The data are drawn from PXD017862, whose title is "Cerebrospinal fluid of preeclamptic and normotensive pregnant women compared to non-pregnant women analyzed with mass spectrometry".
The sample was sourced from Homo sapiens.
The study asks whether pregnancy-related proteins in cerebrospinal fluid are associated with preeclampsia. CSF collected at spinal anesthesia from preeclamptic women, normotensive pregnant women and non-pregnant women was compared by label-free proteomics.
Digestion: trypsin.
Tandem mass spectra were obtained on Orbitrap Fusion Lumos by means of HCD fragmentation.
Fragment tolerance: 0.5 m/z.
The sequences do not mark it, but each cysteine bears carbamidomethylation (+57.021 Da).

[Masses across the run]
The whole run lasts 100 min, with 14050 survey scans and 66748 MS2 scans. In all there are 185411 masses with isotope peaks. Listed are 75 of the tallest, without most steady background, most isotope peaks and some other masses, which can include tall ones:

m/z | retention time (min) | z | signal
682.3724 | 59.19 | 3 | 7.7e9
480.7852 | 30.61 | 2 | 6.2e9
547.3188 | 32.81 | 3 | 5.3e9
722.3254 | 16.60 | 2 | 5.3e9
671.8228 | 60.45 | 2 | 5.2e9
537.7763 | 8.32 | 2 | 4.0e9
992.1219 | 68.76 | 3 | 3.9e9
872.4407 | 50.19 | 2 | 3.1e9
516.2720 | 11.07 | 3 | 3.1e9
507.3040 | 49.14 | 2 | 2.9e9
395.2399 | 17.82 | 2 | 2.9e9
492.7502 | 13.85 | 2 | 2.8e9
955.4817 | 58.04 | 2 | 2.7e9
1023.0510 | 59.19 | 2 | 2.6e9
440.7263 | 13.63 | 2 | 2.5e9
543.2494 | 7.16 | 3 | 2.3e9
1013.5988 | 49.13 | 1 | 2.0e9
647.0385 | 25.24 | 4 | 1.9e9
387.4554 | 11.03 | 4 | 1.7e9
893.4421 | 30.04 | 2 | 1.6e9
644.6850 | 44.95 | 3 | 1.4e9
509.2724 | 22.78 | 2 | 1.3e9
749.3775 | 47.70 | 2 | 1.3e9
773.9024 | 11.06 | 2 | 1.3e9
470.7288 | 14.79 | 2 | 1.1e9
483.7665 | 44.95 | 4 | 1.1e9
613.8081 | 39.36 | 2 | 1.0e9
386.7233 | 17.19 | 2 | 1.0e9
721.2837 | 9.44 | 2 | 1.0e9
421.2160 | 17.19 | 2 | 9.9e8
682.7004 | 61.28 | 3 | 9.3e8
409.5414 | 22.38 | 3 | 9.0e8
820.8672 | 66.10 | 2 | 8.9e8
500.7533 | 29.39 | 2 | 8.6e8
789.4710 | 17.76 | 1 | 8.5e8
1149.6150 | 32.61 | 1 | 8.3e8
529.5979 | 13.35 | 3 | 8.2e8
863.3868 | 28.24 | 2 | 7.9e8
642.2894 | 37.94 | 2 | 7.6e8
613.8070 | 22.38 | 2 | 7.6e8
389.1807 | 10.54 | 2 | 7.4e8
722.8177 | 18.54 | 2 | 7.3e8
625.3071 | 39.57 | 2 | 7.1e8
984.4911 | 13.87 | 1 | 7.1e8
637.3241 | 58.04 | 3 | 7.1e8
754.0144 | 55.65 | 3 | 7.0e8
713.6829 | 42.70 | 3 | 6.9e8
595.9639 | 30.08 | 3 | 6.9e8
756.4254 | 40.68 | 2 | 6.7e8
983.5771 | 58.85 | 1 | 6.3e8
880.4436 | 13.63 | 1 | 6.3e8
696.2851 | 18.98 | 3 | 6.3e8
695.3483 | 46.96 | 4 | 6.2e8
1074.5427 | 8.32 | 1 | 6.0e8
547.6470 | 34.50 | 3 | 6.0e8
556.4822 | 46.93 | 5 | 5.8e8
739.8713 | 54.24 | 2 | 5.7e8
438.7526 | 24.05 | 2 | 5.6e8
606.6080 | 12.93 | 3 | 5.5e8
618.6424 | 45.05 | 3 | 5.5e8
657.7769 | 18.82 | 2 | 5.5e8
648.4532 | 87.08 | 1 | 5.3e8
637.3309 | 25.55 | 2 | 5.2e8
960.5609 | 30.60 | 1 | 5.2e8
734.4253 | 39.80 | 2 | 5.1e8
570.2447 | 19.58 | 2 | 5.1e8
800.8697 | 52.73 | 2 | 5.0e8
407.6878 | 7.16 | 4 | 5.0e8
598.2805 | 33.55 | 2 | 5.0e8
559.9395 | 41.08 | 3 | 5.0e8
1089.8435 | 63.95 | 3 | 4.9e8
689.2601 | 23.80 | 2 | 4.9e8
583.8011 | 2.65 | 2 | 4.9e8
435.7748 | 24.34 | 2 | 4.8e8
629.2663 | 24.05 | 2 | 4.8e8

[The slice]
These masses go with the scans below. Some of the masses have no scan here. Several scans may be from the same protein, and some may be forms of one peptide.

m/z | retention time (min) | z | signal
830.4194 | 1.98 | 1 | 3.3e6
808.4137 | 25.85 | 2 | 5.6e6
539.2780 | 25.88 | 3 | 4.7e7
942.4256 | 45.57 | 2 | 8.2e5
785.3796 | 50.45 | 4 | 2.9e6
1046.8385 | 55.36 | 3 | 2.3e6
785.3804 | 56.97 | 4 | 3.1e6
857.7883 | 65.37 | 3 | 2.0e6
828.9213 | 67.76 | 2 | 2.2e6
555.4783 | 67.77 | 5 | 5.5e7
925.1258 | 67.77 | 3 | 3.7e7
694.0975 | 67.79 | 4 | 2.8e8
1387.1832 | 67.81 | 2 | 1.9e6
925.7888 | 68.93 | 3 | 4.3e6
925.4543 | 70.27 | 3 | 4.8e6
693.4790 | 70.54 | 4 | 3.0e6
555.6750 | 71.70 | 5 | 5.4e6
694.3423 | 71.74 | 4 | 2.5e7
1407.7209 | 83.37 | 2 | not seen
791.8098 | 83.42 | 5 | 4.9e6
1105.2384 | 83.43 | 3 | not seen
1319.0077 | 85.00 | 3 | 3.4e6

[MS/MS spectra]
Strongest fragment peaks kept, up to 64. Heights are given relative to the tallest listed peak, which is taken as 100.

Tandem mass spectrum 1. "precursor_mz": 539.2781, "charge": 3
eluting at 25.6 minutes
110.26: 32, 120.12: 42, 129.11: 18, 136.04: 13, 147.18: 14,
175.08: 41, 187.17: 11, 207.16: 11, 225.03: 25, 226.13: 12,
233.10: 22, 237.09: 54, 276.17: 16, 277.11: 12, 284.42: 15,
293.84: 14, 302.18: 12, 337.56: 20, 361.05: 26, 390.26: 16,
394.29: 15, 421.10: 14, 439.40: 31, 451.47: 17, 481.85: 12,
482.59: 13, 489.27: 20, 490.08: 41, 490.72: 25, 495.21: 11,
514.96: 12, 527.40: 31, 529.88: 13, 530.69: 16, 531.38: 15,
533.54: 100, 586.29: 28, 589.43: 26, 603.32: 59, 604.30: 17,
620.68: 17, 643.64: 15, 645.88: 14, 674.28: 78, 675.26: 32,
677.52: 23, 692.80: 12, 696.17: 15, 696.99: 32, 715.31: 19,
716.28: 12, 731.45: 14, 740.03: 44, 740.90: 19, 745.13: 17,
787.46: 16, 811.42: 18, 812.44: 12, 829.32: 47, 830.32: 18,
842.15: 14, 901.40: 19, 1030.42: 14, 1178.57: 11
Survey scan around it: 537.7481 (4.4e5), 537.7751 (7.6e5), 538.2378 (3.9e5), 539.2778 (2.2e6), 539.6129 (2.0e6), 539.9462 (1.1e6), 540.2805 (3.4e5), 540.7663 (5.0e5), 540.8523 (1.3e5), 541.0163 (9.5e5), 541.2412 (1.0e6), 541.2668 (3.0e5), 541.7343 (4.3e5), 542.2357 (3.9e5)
Annotation: {"175.08": "y1 +R", "361.05": "y3 +AD", "489.27": "y4 +K", "603.32": "y5 +N", "302.18": "y5^2+", "674.28": "y6 +A", "787.46": "y7 +L", "394.29": "y7^2+", "901.40": "y8 +N", "451.47": "y8^2+", "1030.42": "y9 +E", "589.43": "y10^2+ +F", "645.88": "y11^2+ +I", "740.03": "y13^2+ +ST", "225.03": "b2 +HS", "586.29": "b5 +TIF", "293.84": "b5^2+", "715.31": "b6 +E", "829.32": "b7 +N", "421.10": "b4-H2O", "533.54": "precursor-H2O^3+", "120.12": "Imm-F", "604.30": "y5 iso1", "675.26": "y6 iso1", "716.28": "b6 iso1", "830.32": "b7 iso1"}
Interpretation: HSTIFENLANKADR
Estimated probability: 99%
Protein: Serotransferrin (TF, P02787)

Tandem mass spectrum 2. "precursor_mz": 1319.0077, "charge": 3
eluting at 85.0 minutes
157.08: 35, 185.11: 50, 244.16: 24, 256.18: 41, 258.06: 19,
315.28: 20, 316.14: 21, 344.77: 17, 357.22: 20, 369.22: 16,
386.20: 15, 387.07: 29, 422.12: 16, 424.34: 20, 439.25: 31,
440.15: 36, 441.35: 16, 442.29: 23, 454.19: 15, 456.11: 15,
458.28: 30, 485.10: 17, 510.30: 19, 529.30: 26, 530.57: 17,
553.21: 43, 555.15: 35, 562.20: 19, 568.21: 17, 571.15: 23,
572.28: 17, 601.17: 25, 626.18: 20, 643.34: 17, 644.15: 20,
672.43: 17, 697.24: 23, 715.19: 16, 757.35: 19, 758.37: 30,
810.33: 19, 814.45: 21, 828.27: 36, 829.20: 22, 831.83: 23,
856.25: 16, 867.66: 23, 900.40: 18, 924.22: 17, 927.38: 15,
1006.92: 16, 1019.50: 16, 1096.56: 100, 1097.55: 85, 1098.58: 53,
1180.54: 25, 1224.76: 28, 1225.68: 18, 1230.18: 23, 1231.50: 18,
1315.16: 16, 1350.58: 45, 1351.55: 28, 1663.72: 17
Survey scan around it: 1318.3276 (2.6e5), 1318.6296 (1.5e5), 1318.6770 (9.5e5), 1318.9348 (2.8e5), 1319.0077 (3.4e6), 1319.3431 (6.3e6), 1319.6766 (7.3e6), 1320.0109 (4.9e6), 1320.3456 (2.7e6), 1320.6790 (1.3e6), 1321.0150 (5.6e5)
Annotation: {"454.19": "y4", "601.17": "y5 +F", "900.40": "y8 +VAE", "1096.56": "y10 +PV", "1224.76": "y11 +K", "867.66": "y16^2+", "924.22": "y17^2+ +L", "1180.54": "y21^2+", "1315.16": "y24^2+ +GLV", "1350.58": "y25^2+ +A", "185.11": "b2 +AI", "256.18": "b3 +A", "442.29": "b5 +AN(deam)", "571.15": "b6 +E", "757.35": "b8 +AD", "828.27": "b9 +A", "927.38": "b10 +V", "424.34": "b5-H2O", "553.21": "b6-H2O", "810.33": "b9-H2O", "157.08": "a2", "829.20": "b9 iso1", "1097.55": "y10 iso1", "1225.68": "y11 iso1"}
Interpretation: AIAAN(deam)EADAVTLDAGLVYDAYLAPNNLKPVVAEFYGSK
Estimated probability: 95%
Protein: Serotransferrin (TF, P02787)

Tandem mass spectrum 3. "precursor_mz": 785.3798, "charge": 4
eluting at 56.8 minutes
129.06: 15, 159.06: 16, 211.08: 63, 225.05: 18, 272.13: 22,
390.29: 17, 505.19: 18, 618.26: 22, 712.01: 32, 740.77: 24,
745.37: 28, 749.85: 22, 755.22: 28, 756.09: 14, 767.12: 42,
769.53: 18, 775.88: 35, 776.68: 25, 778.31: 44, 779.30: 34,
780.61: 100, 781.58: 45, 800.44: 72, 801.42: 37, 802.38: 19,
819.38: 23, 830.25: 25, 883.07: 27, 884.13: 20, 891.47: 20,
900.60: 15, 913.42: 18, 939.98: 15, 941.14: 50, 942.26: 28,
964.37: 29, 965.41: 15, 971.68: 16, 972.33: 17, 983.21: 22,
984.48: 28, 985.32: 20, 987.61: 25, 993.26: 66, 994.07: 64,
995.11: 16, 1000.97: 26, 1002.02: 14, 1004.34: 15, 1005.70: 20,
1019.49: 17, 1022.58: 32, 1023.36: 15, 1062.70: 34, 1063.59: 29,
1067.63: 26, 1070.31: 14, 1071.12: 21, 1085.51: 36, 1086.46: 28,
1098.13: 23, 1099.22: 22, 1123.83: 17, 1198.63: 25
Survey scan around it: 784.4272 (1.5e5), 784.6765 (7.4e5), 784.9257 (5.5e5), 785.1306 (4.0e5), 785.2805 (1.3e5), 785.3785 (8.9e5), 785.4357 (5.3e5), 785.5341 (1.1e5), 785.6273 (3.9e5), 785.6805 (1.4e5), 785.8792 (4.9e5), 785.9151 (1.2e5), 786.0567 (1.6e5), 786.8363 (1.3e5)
Annotation: {"390.29": "y3 +NTR", "505.19": "y4 +D", "618.26": "y5 +L", "778.31": "y6 +C", "891.47": "y7 +L", "1004.34": "y8 +L", "941.14": "y15^2+", "1005.70": "y16^2+ +K", "1062.70": "y17^2+ +N", "1098.13": "y18^2+ +A", "900.60": "y22^3+", "1000.97": "y25^3+ +STI", "225.05": "b2 +HS", "830.25": "b7", "1067.63": "b18^2+", "712.01": "b18^3+", "749.85": "b19^3+ +L", "780.61": "precursor-H2O^4+"}
Interpretation: HSTIFEN(deam)LANKADRDQYELLCLDNTR picked at isotope +1
Estimated probability: 80%
Next best: HSTIFENLAN(deam)KADRDQYELLCLDNTR picked at isotope +1, 10%
Protein: Serotransferrin (TF, P02787)

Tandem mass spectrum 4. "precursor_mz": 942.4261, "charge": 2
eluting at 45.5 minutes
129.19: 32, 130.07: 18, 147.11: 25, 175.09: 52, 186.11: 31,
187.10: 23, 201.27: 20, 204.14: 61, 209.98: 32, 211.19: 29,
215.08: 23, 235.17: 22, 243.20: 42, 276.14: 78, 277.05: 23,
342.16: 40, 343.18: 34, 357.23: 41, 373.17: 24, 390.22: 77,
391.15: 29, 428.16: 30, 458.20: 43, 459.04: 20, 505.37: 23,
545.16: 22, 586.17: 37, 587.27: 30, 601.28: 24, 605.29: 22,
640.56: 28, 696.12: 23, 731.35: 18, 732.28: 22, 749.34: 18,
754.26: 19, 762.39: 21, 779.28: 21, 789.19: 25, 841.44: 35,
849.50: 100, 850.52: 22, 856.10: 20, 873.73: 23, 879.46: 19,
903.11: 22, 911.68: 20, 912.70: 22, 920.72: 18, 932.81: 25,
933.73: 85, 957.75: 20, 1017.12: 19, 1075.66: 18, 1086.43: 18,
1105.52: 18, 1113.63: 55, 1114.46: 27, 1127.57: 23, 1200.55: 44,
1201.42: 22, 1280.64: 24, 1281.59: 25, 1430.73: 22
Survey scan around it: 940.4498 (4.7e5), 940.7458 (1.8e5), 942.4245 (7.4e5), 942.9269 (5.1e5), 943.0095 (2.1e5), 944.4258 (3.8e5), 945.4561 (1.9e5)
Annotation: {"175.09": "y1 +R", "276.14": "y2 +T", "391.15": "y3 +N(deam)", "779.28": "y6 +CLD", "849.50": "y13^2+", "187.10": "b2 +AD", "458.20": "b4 +RD", "879.46": "b7 +Q(deam)YE", "1105.52": "b9 +LL", "373.17": "y3-H2O", "601.28": "y5-H2O", "1280.64": "y10-NH3", "732.28": "b6-H2O", "762.39": "y6-NH3 or y12-H2O^2+", "933.73": "precursor-H2O^2+"}
Interpretation: ADRDQ(deam)YELLCLDN(deam)TR
Estimated probability: 30%
Protein: Serotransferrin (TF, P02787), if the peptide is right

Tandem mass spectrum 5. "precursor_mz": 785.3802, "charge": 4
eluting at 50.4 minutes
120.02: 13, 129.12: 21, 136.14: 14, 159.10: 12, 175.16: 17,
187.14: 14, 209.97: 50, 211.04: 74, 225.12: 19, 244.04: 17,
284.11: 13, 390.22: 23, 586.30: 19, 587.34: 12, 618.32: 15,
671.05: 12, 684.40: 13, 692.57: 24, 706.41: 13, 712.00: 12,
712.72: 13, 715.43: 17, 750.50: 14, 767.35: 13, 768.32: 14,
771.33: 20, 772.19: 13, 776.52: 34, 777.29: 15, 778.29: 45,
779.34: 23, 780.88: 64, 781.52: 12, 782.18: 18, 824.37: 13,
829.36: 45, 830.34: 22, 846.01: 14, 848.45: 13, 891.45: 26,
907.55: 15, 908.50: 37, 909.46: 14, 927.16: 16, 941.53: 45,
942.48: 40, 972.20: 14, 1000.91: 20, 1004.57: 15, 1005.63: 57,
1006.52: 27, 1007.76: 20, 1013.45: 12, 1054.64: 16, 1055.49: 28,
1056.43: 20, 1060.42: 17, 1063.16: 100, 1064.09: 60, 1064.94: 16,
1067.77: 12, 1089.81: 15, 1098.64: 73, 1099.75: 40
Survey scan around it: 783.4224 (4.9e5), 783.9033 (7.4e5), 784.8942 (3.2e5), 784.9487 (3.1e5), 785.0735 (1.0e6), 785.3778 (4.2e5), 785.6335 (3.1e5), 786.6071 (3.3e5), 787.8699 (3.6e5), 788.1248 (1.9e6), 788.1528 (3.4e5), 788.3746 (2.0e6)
Annotation: {"175.16": "y1 +R", "390.22": "y3 +NT", "618.32": "y5 +LD", "778.29": "y6 +C", "891.45": "y7 +L", "1004.57": "y8 +L", "941.53": "y15^2+", "1005.63": "y16^2+ +K", "1063.16": "y17^2+ +N(deam)", "1098.64": "y18^2+ +A", "225.12": "b2 +HS", "586.30": "b5 +TIF", "715.43": "b6 +E", "829.36": "b7 +N", "1013.45": "b9 +LA", "1067.77": "b18^2+", "848.45": "y13^2+ or b15-H2O^2+", "780.88": "precursor-H2O^4+", "120.02": "Imm-F", "136.14": "Imm-Y", "779.34": "y6 iso1", "830.34": "b7 iso1"}
Interpretation: HSTIFENLAN(deam)KADRDQYELLCLDNTR picked at isotope +1
Estimated probability: 90%
Protein: Serotransferrin (TF, P02787)

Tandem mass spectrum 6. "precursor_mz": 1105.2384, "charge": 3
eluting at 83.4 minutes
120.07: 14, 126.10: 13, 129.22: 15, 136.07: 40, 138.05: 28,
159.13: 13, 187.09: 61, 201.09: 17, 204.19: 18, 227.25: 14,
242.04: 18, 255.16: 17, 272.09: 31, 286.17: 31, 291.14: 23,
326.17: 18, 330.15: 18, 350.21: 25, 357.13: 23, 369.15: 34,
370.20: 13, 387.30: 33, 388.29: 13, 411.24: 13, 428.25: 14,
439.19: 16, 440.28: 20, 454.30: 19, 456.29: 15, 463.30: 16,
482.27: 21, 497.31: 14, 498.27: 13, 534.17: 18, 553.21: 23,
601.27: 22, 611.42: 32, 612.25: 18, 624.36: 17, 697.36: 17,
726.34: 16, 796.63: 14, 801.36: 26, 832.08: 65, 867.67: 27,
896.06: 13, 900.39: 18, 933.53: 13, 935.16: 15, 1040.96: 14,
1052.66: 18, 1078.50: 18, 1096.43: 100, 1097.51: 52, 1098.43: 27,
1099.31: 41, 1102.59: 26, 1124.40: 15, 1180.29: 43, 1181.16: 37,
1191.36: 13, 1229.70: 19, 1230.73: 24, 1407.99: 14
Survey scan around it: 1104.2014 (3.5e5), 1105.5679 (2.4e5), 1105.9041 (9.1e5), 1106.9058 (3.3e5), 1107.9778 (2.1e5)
Against scan 2, the neutral mass is about 641.31 Da lighter. Shared peaks include that scan's y4, y5, y8, y10, y16^2+ and y21^2+. Moved by the same mass: that scan's b9 to 187.09 (b2 here), b10 to 286.17 (b3 here).
Annotation: {"291.14": "y3 +GSK", "454.30": "y4 +Y", "601.27": "y5 +F", "801.36": "y7 +AE", "900.39": "y8 +V", "1096.43": "y10 +PV", "832.08": "y15^2+", "867.67": "y16^2+ +A", "1040.96": "y19^2+ +AYL", "1180.29": "y21^2+ +YD", "1229.70": "y22^2+ +V", "1407.99": "y26^2+", "187.09": "b2 +DA", "286.17": "b3 +V", "387.30": "b4 +T", "1078.50": "y10-H2O", "369.15": "b4-H2O", "482.27": "b5-H2O", "159.13": "a2", "726.34": "y13^2+ or b8-NH3", "1099.31": "precursor-H2O^3+", "120.07": "Imm-F", "136.07": "Imm-Y", "1097.51": "y10 iso1"}
Interpretation: DAVTLDAGLVYDAYLAPNNLKPVVAEFYGSK
Estimated probability: 99%
Protein: Serotransferrin (TF, P02787)

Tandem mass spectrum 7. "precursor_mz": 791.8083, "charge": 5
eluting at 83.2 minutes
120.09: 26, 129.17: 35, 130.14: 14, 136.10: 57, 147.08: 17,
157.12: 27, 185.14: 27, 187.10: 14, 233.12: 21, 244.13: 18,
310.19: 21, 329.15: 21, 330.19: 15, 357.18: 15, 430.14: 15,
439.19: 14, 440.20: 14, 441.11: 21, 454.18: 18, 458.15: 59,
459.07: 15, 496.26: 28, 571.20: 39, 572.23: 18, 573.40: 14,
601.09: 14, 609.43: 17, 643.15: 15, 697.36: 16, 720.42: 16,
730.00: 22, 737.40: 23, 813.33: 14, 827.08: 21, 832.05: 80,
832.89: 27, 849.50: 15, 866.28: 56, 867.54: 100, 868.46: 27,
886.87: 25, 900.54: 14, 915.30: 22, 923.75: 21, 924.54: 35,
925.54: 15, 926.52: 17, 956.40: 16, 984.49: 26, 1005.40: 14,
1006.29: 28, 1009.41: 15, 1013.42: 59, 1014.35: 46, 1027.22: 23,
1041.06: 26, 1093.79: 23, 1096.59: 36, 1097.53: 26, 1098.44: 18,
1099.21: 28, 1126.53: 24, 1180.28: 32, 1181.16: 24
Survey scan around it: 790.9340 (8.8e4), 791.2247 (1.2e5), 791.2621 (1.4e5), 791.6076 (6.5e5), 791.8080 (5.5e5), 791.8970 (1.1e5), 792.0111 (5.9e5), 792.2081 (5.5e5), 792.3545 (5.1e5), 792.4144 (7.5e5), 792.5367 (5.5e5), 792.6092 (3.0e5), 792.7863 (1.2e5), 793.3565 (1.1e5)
Annotation: {"147.08": "y1 +K", "454.18": "y4 +YGS", "900.54": "y8", "1096.59": "y10 +PV", "832.05": "y15^2+", "867.54": "y16^2+ +A", "1041.06": "y19^2+ +AYL", "1180.28": "y21^2+ +YD", "185.14": "b2 +AI", "441.11": "b5 +AAN", "926.52": "b10", "129.17": "y1-H2O", "1009.41": "b11-H2O", "157.12": "a2", "120.09": "Imm-F", "136.10": "Imm-Y", "1097.53": "y10 iso1"}
Interpretation: AIAANEADAVTLDAGLVYDAYLAPNNLKPVVAEFYGSK picked at isotope +1
Estimated probability: 80%
Protein: Serotransferrin (TF, P02787), if the peptide is right

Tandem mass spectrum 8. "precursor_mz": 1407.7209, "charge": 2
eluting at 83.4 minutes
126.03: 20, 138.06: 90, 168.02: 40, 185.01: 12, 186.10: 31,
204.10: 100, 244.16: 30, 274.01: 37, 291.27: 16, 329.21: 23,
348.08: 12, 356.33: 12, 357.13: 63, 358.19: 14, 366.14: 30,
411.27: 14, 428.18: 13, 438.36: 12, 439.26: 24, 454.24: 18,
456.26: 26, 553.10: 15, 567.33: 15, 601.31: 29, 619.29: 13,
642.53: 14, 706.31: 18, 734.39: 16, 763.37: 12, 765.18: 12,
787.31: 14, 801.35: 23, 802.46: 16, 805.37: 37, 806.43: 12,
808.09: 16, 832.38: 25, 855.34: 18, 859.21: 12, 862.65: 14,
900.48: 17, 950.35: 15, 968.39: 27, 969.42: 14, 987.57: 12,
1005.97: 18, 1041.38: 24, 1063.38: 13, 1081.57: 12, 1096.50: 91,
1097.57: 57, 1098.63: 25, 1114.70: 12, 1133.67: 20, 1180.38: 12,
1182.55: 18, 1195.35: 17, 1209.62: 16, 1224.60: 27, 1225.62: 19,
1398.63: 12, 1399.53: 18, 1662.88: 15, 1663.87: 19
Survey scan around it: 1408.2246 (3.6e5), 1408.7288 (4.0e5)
Relative to scan 6, the neutral mass is about 499.27 Da lighter. Recurring here: that scan's y3, y4, y7, y8, y10 and y15^2+.
Annotation: {"291.27": "y3 +GSK", "454.24": "y4 +Y", "801.35": "y7 +AEF", "900.48": "y8 +V", "1096.50": "y10 +PV", "1224.60": "y11 +K", "1662.88": "y15", "832.38": "y15^2+", "1005.97": "y18^2+ +YLA", "244.16": "b3 +DAG", "357.13": "b4 +L", "456.26": "b5 +V", "619.29": "b6 +Y", "734.39": "b7 +D", "805.37": "b8 +A", "968.39": "b9 +Y", "1081.57": "b10 +L", "787.31": "b8-H2O", "950.35": "b9-H2O", "1063.38": "b10-H2O", "329.21": "a4", "428.18": "a5", "706.31": "a7", "601.31": "y5 or b6-H2O", "1398.63": "precursor-H2O^2+", "358.19": "b4 iso1", "806.43": "b8 iso1", "969.42": "b9 iso1", "1097.57": "y10 iso1", "1225.62": "y11 iso1", "1663.87": "y15 iso1"}
Interpretation: DAGLVYDAYLAPNNLKPVVAEFYGSK
Estimated probability: 99%
Protein: Serotransferrin (TF, P02787)

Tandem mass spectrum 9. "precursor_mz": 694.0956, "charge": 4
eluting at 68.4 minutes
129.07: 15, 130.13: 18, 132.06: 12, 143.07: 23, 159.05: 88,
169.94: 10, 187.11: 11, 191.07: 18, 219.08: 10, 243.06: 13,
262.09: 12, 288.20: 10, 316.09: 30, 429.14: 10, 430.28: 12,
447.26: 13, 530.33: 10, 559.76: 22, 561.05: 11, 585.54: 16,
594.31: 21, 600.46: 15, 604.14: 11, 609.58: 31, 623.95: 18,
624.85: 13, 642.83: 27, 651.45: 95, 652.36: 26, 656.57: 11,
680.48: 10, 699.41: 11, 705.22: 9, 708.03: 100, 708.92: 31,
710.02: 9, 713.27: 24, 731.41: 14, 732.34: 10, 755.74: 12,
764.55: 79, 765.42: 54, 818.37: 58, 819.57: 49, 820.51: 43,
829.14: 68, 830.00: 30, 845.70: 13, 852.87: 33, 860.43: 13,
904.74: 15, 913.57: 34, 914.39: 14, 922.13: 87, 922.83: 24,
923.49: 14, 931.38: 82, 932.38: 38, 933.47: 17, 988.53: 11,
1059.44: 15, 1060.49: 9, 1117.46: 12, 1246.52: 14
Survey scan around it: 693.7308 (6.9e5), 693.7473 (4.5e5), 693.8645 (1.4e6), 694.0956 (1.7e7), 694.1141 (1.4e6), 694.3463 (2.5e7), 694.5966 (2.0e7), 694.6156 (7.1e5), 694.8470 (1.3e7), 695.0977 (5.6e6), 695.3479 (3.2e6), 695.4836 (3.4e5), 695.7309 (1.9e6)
Annotation: {"262.09": "y2 +DK", "447.26": "y4 +GK", "594.31": "y5 +F", "731.41": "y6 +H", "860.43": "y7 +E", "988.53": "y8 +Q", "1059.44": "y9 +A", "530.33": "y9^2+", "651.45": "y11^2+ +NQ", "708.03": "y12^2+ +L", "764.55": "y13^2+ +L", "829.14": "y14^2+ +E", "922.13": "y15^2+ +W", "852.87": "y22^3+", "219.08": "b2 +SM", "705.22": "b7", "818.37": "b8 +L", "931.38": "b9 +I", "1117.46": "b10 +W", "1246.52": "b11 +E", "623.95": "b11^2+", "680.48": "b12^2+ +L", "129.07": "y1-H2O", "130.13": "y1-NH3", "429.14": "y4-H2O", "430.28": "y4-NH3", "713.27": "y6-H2O", "191.07": "a2", "159.05": "Imm-W", "932.38": "b9 iso1", "1060.49": "y9 iso1"}
Interpretation: SMGGKEDLIWELLNQAQEHFGKDK
Estimated probability: 99%
Protein: Serotransferrin (TF, P02787)

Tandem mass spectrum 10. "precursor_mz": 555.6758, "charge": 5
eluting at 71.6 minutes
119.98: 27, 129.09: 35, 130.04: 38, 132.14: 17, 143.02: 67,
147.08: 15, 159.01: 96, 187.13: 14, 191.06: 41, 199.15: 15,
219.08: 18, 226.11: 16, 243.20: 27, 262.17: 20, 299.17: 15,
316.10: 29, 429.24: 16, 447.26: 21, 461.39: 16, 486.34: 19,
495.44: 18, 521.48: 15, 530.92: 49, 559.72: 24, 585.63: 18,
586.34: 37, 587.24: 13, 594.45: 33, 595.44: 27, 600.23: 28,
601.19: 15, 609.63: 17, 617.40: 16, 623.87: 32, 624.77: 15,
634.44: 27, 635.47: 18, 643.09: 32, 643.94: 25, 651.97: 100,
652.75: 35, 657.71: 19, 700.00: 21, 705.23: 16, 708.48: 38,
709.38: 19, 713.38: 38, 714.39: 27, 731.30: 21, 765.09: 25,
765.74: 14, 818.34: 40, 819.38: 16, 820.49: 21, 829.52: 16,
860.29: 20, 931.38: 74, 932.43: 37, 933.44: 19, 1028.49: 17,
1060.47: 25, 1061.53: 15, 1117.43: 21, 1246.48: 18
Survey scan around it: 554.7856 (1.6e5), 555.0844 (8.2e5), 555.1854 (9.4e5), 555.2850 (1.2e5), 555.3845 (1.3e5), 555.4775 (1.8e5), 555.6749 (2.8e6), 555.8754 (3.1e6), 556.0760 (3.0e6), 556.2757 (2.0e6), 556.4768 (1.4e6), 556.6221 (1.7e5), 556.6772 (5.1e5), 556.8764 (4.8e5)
Compared with scan 9, this peptide measures about 0.99 Da heavier. Shared peaks include that scan's b11^2+, y2, y4, y5, y6, y7, y12^2+ and y14^2+.
Annotation: {"147.08": "y1 +K", "262.17": "y2 +D", "447.26": "y4 +GK", "594.45": "y5 +F", "731.30": "y6 +H", "860.29": "y7 +E", "495.44": "y8^2+ +Q(deam)", "1060.47": "y9 +A", "530.92": "y9^2+", "651.97": "y11^2+ +NQ", "708.48": "y12^2+ +L", "765.09": "y13^2+ +L", "829.52": "y14^2+ +E", "219.08": "b2 +SM", "461.39": "b5 +GGK", "705.23": "b7 +ED", "818.34": "b8 +L", "931.38": "b9 +I", "1117.43": "b10 +W", "1246.48": "b11 +E", "623.87": "b11^2+", "129.09": "y1-H2O", "429.24": "y4-H2O", "820.49": "y14-H2O^2+", "191.06": "a2", "119.98": "Imm-F", "159.01": "Imm-W", "819.38": "b8 iso1", "932.43": "b9 iso1", "1061.53": "y9 iso1"}
Interpretation: SMGGKEDLIWELLNQAQ(deam)EHFGKDK
Estimated probability: 95%
Protein: Serotransferrin (TF, P02787)

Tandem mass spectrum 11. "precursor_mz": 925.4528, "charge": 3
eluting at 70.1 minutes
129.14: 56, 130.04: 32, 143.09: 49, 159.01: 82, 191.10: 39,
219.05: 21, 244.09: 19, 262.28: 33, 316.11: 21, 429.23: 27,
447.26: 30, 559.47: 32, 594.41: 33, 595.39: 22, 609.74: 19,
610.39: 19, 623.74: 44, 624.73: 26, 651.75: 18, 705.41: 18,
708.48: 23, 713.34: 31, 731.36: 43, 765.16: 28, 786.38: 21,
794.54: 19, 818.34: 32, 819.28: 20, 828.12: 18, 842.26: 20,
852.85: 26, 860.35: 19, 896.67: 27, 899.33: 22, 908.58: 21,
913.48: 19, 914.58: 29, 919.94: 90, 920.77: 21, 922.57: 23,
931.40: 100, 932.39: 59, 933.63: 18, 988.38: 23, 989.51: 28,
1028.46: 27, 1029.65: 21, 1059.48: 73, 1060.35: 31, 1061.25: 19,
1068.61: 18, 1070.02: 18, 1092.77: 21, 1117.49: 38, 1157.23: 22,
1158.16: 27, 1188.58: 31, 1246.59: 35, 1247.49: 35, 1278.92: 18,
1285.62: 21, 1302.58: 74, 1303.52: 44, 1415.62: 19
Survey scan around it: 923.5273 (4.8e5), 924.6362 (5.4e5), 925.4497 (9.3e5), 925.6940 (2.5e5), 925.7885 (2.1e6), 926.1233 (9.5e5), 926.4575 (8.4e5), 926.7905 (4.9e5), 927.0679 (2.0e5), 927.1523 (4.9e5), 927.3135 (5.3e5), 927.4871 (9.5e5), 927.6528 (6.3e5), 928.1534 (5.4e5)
Same neutral mass as scan 10, at another charge. A modification may sit on another residue here, which would move the fragments between the two sites. Shared peaks include that scan's y2, y4, y5, y6, y7, y11^2+, y12^2+ and y13^2+.
Annotation: {"262.28": "y2 +DK", "447.26": "y4 +GK", "594.41": "y5 +F", "731.36": "y6 +H", "860.35": "y7 +E", "988.38": "y8 +Q", "1059.48": "y9 +A", "1188.58": "y10 +Q(deam)", "1302.58": "y11 +N", "651.75": "y11^2+", "1415.62": "y12 +L", "708.48": "y12^2+", "765.16": "y13^2+ +L", "922.57": "y15^2+ +WE", "1278.92": "y22^2+", "852.85": "y22^3+", "896.67": "y23^3+ +M", "219.05": "b2 +SM", "705.41": "b7", "818.34": "b8 +L", "931.40": "b9 +I", "1117.49": "b10 +W", "559.47": "b10^2+", "1246.59": "b11 +E", "623.74": "b11^2+", "129.14": "y1-H2O", "244.09": "y2-H2O", "429.23": "y4-H2O", "713.34": "y6-H2O", "1285.62": "y11-NH3", "191.10": "a2", "913.48": "b9-H2O or y15-H2O^2+", "159.01": "Imm-W", "819.28": "b8 iso1", "932.39": "b9 iso1", "1060.35": "y9 iso1", "1303.52": "y11 iso1"}
Interpretation: SMGGKEDLIWELLNQ(deam)AQEHFGKDK
Estimated probability: 60%
Next best: SMGGKEDLIWELLNQAQ(deam)EHFGKDK, 30%; SMGGKEDLIWELLN(deam)QAQEHFGKDK, 5%
Protein: Serotransferrin (TF, P02787)

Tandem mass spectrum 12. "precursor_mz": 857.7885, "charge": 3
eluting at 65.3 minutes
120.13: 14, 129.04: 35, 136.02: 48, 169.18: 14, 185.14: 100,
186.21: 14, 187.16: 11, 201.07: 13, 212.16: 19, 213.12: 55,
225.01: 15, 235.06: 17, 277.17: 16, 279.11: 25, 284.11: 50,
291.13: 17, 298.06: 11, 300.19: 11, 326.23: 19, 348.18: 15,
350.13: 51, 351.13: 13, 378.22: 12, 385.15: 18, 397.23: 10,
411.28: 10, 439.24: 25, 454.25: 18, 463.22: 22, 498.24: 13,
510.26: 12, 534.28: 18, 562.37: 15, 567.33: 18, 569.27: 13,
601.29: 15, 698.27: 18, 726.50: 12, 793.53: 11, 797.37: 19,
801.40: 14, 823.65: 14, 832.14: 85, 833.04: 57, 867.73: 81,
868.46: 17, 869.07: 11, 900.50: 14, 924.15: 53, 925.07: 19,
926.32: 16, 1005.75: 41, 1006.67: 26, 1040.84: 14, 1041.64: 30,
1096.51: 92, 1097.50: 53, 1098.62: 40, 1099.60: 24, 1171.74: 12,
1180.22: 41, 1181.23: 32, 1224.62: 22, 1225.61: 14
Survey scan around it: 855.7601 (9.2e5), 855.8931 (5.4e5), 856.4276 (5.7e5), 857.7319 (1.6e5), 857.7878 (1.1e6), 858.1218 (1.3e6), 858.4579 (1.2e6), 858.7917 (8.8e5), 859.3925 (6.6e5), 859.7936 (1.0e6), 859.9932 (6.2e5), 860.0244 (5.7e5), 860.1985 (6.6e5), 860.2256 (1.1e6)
Relative to scan 8, the neutral mass is about 243.08 Da lighter. The peaks in common include that scan's y3, y4, y7, y8, y10, y11, y15^2+ and y18^2+. Moved by the same mass: scan 8's b5 to 213.12 (b2 here), b8 to 562.37 (b5 here).
Annotation: {"291.13": "y3 +GSK", "454.25": "y4 +Y", "601.29": "y5 +F", "801.40": "y7 +AE", "900.50": "y8 +V", "1096.51": "y10 +PV", "1224.62": "y11 +K", "726.50": "y13^2+ +NL", "832.14": "y15^2+ +PN", "867.73": "y16^2+ +A", "924.15": "y17^2+ +L", "1005.75": "y18^2+ +Y", "1180.22": "y21^2+ +YDA", "213.12": "b2 +LV", "562.37": "b5 +YDA", "129.04": "y1-H2O", "185.14": "a2", "348.18": "a3", "463.22": "a4", "534.28": "a5", "120.13": "Imm-F", "136.02": "Imm-Y", "1097.50": "y10 iso1", "1225.61": "y11 iso1"}
Interpretation: LVYDAYLAPNNLKPVVAEFYGSK
Estimated probability: 99%
Protein: Serotransferrin (TF, P02787)

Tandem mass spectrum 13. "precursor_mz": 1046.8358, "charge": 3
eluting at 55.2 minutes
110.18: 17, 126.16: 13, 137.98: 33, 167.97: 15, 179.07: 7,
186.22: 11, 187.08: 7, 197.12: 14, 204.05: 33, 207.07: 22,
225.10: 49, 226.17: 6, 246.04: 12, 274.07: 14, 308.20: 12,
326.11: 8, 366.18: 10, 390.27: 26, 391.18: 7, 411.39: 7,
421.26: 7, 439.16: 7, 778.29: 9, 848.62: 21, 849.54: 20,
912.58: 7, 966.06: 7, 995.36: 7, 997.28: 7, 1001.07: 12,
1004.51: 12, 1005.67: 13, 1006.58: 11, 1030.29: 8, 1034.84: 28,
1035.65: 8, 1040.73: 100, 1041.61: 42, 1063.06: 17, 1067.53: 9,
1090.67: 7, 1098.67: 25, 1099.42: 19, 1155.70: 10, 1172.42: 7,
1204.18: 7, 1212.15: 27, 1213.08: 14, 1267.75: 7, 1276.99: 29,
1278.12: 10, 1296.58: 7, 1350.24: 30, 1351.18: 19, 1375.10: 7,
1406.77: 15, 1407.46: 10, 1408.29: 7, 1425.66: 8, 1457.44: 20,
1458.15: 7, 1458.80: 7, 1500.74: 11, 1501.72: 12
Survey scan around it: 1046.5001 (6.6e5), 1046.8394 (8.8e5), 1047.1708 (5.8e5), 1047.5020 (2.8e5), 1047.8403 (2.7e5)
Annotation: {"390.27": "y3 +NTR", "778.29": "y6 +CLD", "1004.51": "y8 +LL", "1296.58": "y10 +YE", "1005.67": "y16^2+", "1063.06": "y17^2+ +N(deam)", "1098.67": "y18^2+ +A", "1212.15": "y20^2+ +NL", "1276.99": "y21^2+ +E", "1350.24": "y22^2+ +F", "1457.44": "y24^2+ +TI", "1500.74": "y25^2+ +S", "1001.07": "y25^3+", "225.10": "b2 +HS", "326.11": "b3 +T", "439.16": "b4 +I", "1067.53": "b18^2+", "1375.10": "b23^2+", "1267.75": "y21-H2O^2+", "207.07": "b2-H2O", "308.20": "b3-H2O", "421.26": "b4-H2O", "1425.66": "b13-NH3", "912.58": "b16-H2O^2+", "197.12": "a2", "848.62": "y13^2+ or b15-H2O^2+", "1406.77": "y23^2+ or y11-H2O", "1040.73": "precursor-H2O^3+", "110.18": "Imm-H", "391.18": "y3 iso1"}
Interpretation: HSTIFENLAN(deam)KADRDQYELLCLDNTR picked at isotope +1
Estimated probability: 65%
Next best: HSTIFENLANKADRDQ(deam)YELLCLDNTR picked at isotope +1, 25%
Protein: Serotransferrin (TF, P02787)

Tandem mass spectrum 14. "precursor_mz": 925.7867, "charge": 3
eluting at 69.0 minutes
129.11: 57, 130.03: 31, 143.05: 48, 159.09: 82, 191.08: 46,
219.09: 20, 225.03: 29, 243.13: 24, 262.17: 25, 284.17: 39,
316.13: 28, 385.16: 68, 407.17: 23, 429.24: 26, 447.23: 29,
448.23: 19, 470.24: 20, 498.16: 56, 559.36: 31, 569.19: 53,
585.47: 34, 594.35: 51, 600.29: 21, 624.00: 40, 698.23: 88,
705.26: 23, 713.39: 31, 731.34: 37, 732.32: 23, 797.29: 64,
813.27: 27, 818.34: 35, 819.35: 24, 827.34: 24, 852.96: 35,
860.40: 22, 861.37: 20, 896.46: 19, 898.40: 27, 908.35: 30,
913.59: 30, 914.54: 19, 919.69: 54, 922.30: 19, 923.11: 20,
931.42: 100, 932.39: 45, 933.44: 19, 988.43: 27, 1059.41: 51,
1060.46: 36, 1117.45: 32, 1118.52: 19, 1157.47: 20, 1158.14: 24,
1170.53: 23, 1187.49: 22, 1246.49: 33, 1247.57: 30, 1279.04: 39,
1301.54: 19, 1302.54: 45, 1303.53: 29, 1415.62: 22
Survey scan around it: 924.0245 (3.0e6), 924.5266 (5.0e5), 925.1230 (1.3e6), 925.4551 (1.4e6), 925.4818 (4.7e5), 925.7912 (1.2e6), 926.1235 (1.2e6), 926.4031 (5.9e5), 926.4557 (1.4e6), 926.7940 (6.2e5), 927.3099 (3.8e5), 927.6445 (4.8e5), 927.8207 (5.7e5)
Annotation: {"262.17": "y2 +DK", "447.23": "y4 +GK", "594.35": "y5 +F", "731.34": "y6 +H", "860.40": "y7 +E", "988.43": "y8 +Q", "1059.41": "y9 +A", "1187.49": "y10 +Q", "1302.54": "y11 +N(deam)", "1415.62": "y12 +L", "922.30": "y15^2+ +WEL", "1157.47": "y19^2+", "1279.04": "y22^2+ +GGK", "852.96": "y22^3+", "896.46": "y23^3+ +M", "219.09": "b2 +SM", "705.26": "b7", "818.34": "b8 +L", "931.42": "b9 +I", "1117.45": "b10 +W", "559.36": "b10^2+", "1246.49": "b11 +E", "624.00": "b11^2+", "129.11": "y1-H2O", "429.24": "y4-H2O", "1170.53": "y10-NH3", "913.59": "y15-H2O^2+", "191.08": "a2", "919.69": "precursor-H2O^3+", "159.09": "Imm-W", "819.35": "b8 iso1", "932.39": "b9 iso1", "1060.46": "y9 iso1", "1118.52": "b10 iso1", "1247.57": "b11 iso1", "1303.53": "y11 iso1"}
Interpretation: SMGGKEDLIWELLN(deam)QAQEHFGKDK picked at isotope +1
Estimated probability: 85%
Protein: Serotransferrin (TF, P02787)

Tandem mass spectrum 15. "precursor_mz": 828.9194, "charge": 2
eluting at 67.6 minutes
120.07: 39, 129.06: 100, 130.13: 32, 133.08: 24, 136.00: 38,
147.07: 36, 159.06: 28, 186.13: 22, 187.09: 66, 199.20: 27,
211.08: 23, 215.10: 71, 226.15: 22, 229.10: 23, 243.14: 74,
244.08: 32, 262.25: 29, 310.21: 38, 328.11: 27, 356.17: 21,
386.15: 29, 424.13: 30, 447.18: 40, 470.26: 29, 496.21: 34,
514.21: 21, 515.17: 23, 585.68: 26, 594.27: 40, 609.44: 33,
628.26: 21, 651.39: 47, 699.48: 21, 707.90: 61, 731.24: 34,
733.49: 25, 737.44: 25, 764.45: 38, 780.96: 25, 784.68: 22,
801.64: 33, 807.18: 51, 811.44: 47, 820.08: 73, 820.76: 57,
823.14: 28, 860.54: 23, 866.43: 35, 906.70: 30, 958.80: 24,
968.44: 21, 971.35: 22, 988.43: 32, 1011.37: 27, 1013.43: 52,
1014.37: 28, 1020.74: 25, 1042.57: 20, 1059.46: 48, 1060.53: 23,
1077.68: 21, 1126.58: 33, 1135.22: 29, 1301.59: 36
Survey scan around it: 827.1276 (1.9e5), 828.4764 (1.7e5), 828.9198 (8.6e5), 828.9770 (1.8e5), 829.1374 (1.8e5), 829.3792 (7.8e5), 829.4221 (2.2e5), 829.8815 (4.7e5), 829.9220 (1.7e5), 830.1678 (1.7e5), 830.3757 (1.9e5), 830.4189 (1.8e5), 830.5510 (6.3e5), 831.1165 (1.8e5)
Against scan 9, this peptide measures about 1116.53 Da lighter. The two peak together, so the shorter may have broken off the longer in the ion source. Shared peaks include that scan's y2, y4, y5, y6, y8, y9, y12^2+ and y13^2+.
Annotation: {"147.07": "y1 +K", "262.25": "y2 +D", "447.18": "y4 +GK", "594.27": "y5 +F", "731.24": "y6 +H", "988.43": "y8 +QE", "1059.46": "y9 +A", "1301.59": "y11 +NQ", "707.90": "y12^2+ +L", "764.45": "y13^2+ +L", "243.14": "b2 +EL", "356.17": "b3 +L", "470.26": "b4 +N", "129.06": "y1-H2O", "971.35": "y8-NH3", "215.10": "a2", "328.11": "a3", "651.39": "y11^2+ or b6-H2O", "820.08": "precursor-H2O^2+", "120.07": "Imm-F", "1060.53": "y9 iso1"}
Interpretation: ELLNQAQEHFGKDK
Estimated probability: 99%
Protein: Serotransferrin (TF, P02787)

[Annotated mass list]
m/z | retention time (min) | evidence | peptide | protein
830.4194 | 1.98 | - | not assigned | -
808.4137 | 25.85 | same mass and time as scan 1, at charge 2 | HSTIFENLANKADR | TF
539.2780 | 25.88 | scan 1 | HSTIFENLANKADR | TF
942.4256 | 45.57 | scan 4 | ADRDQ(deam)YELLCLDN(deam)TR (only a guess) | TF, if the peptide is right
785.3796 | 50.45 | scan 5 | HSTIFENLAN(deam)KADRDQYELLCLDNTR picked at isotope +1 | TF
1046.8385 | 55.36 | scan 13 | HSTIFENLAN(deam)KADRDQYELLCLDNTR picked at isotope +1 (uncertain) | TF
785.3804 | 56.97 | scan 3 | HSTIFEN(deam)LANKADRDQYELLCLDNTR picked at isotope +1 (uncertain) | TF
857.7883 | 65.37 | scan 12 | LVYDAYLAPNNLKPVVAEFYGSK | TF
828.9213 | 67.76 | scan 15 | ELLNQAQEHFGKDK | TF
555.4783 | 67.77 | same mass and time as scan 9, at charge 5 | SMGGKEDLIWELLNQAQEHFGKDK | TF
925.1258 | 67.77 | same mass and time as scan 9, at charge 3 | SMGGKEDLIWELLNQAQEHFGKDK | TF
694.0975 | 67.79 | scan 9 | SMGGKEDLIWELLNQAQEHFGKDK | TF
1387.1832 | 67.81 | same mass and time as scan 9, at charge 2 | SMGGKEDLIWELLNQAQEHFGKDK | TF
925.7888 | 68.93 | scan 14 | SMGGKEDLIWELLN(deam)QAQEHFGKDK picked at isotope +1 | TF
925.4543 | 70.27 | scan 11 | SMGGKEDLIWELLNQ(deam)AQEHFGKDK (site uncertain) | TF
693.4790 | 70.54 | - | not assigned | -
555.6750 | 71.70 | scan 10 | SMGGKEDLIWELLNQAQ(deam)EHFGKDK | TF
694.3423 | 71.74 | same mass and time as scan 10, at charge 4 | SMGGKEDLIWELLNQAQ(deam)EHFGKDK | TF
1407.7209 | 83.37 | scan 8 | DAGLVYDAYLAPNNLKPVVAEFYGSK | TF
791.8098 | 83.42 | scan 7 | AIAANEADAVTLDAGLVYDAYLAPNNLKPVVAEFYGSK picked at isotope +1 (uncertain) | TF, if the peptide is right
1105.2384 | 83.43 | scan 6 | DAVTLDAGLVYDAYLAPNNLKPVVAEFYGSK | TF
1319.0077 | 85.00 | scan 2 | AIAAN(deam)EADAVTLDAGLVYDAYLAPNNLKPVVAEFYGSK | TF

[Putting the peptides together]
- Scans 1, 2, 3, 5, 6, 8, 9, 10, 11, 12, 13, 14 and 15: 8 peptides of Serotransferrin (TF, P02787). These scans cover residues 70-107, 226-251 and 274-297 of its 698 residues. Scans 4 and 7 may belong here too.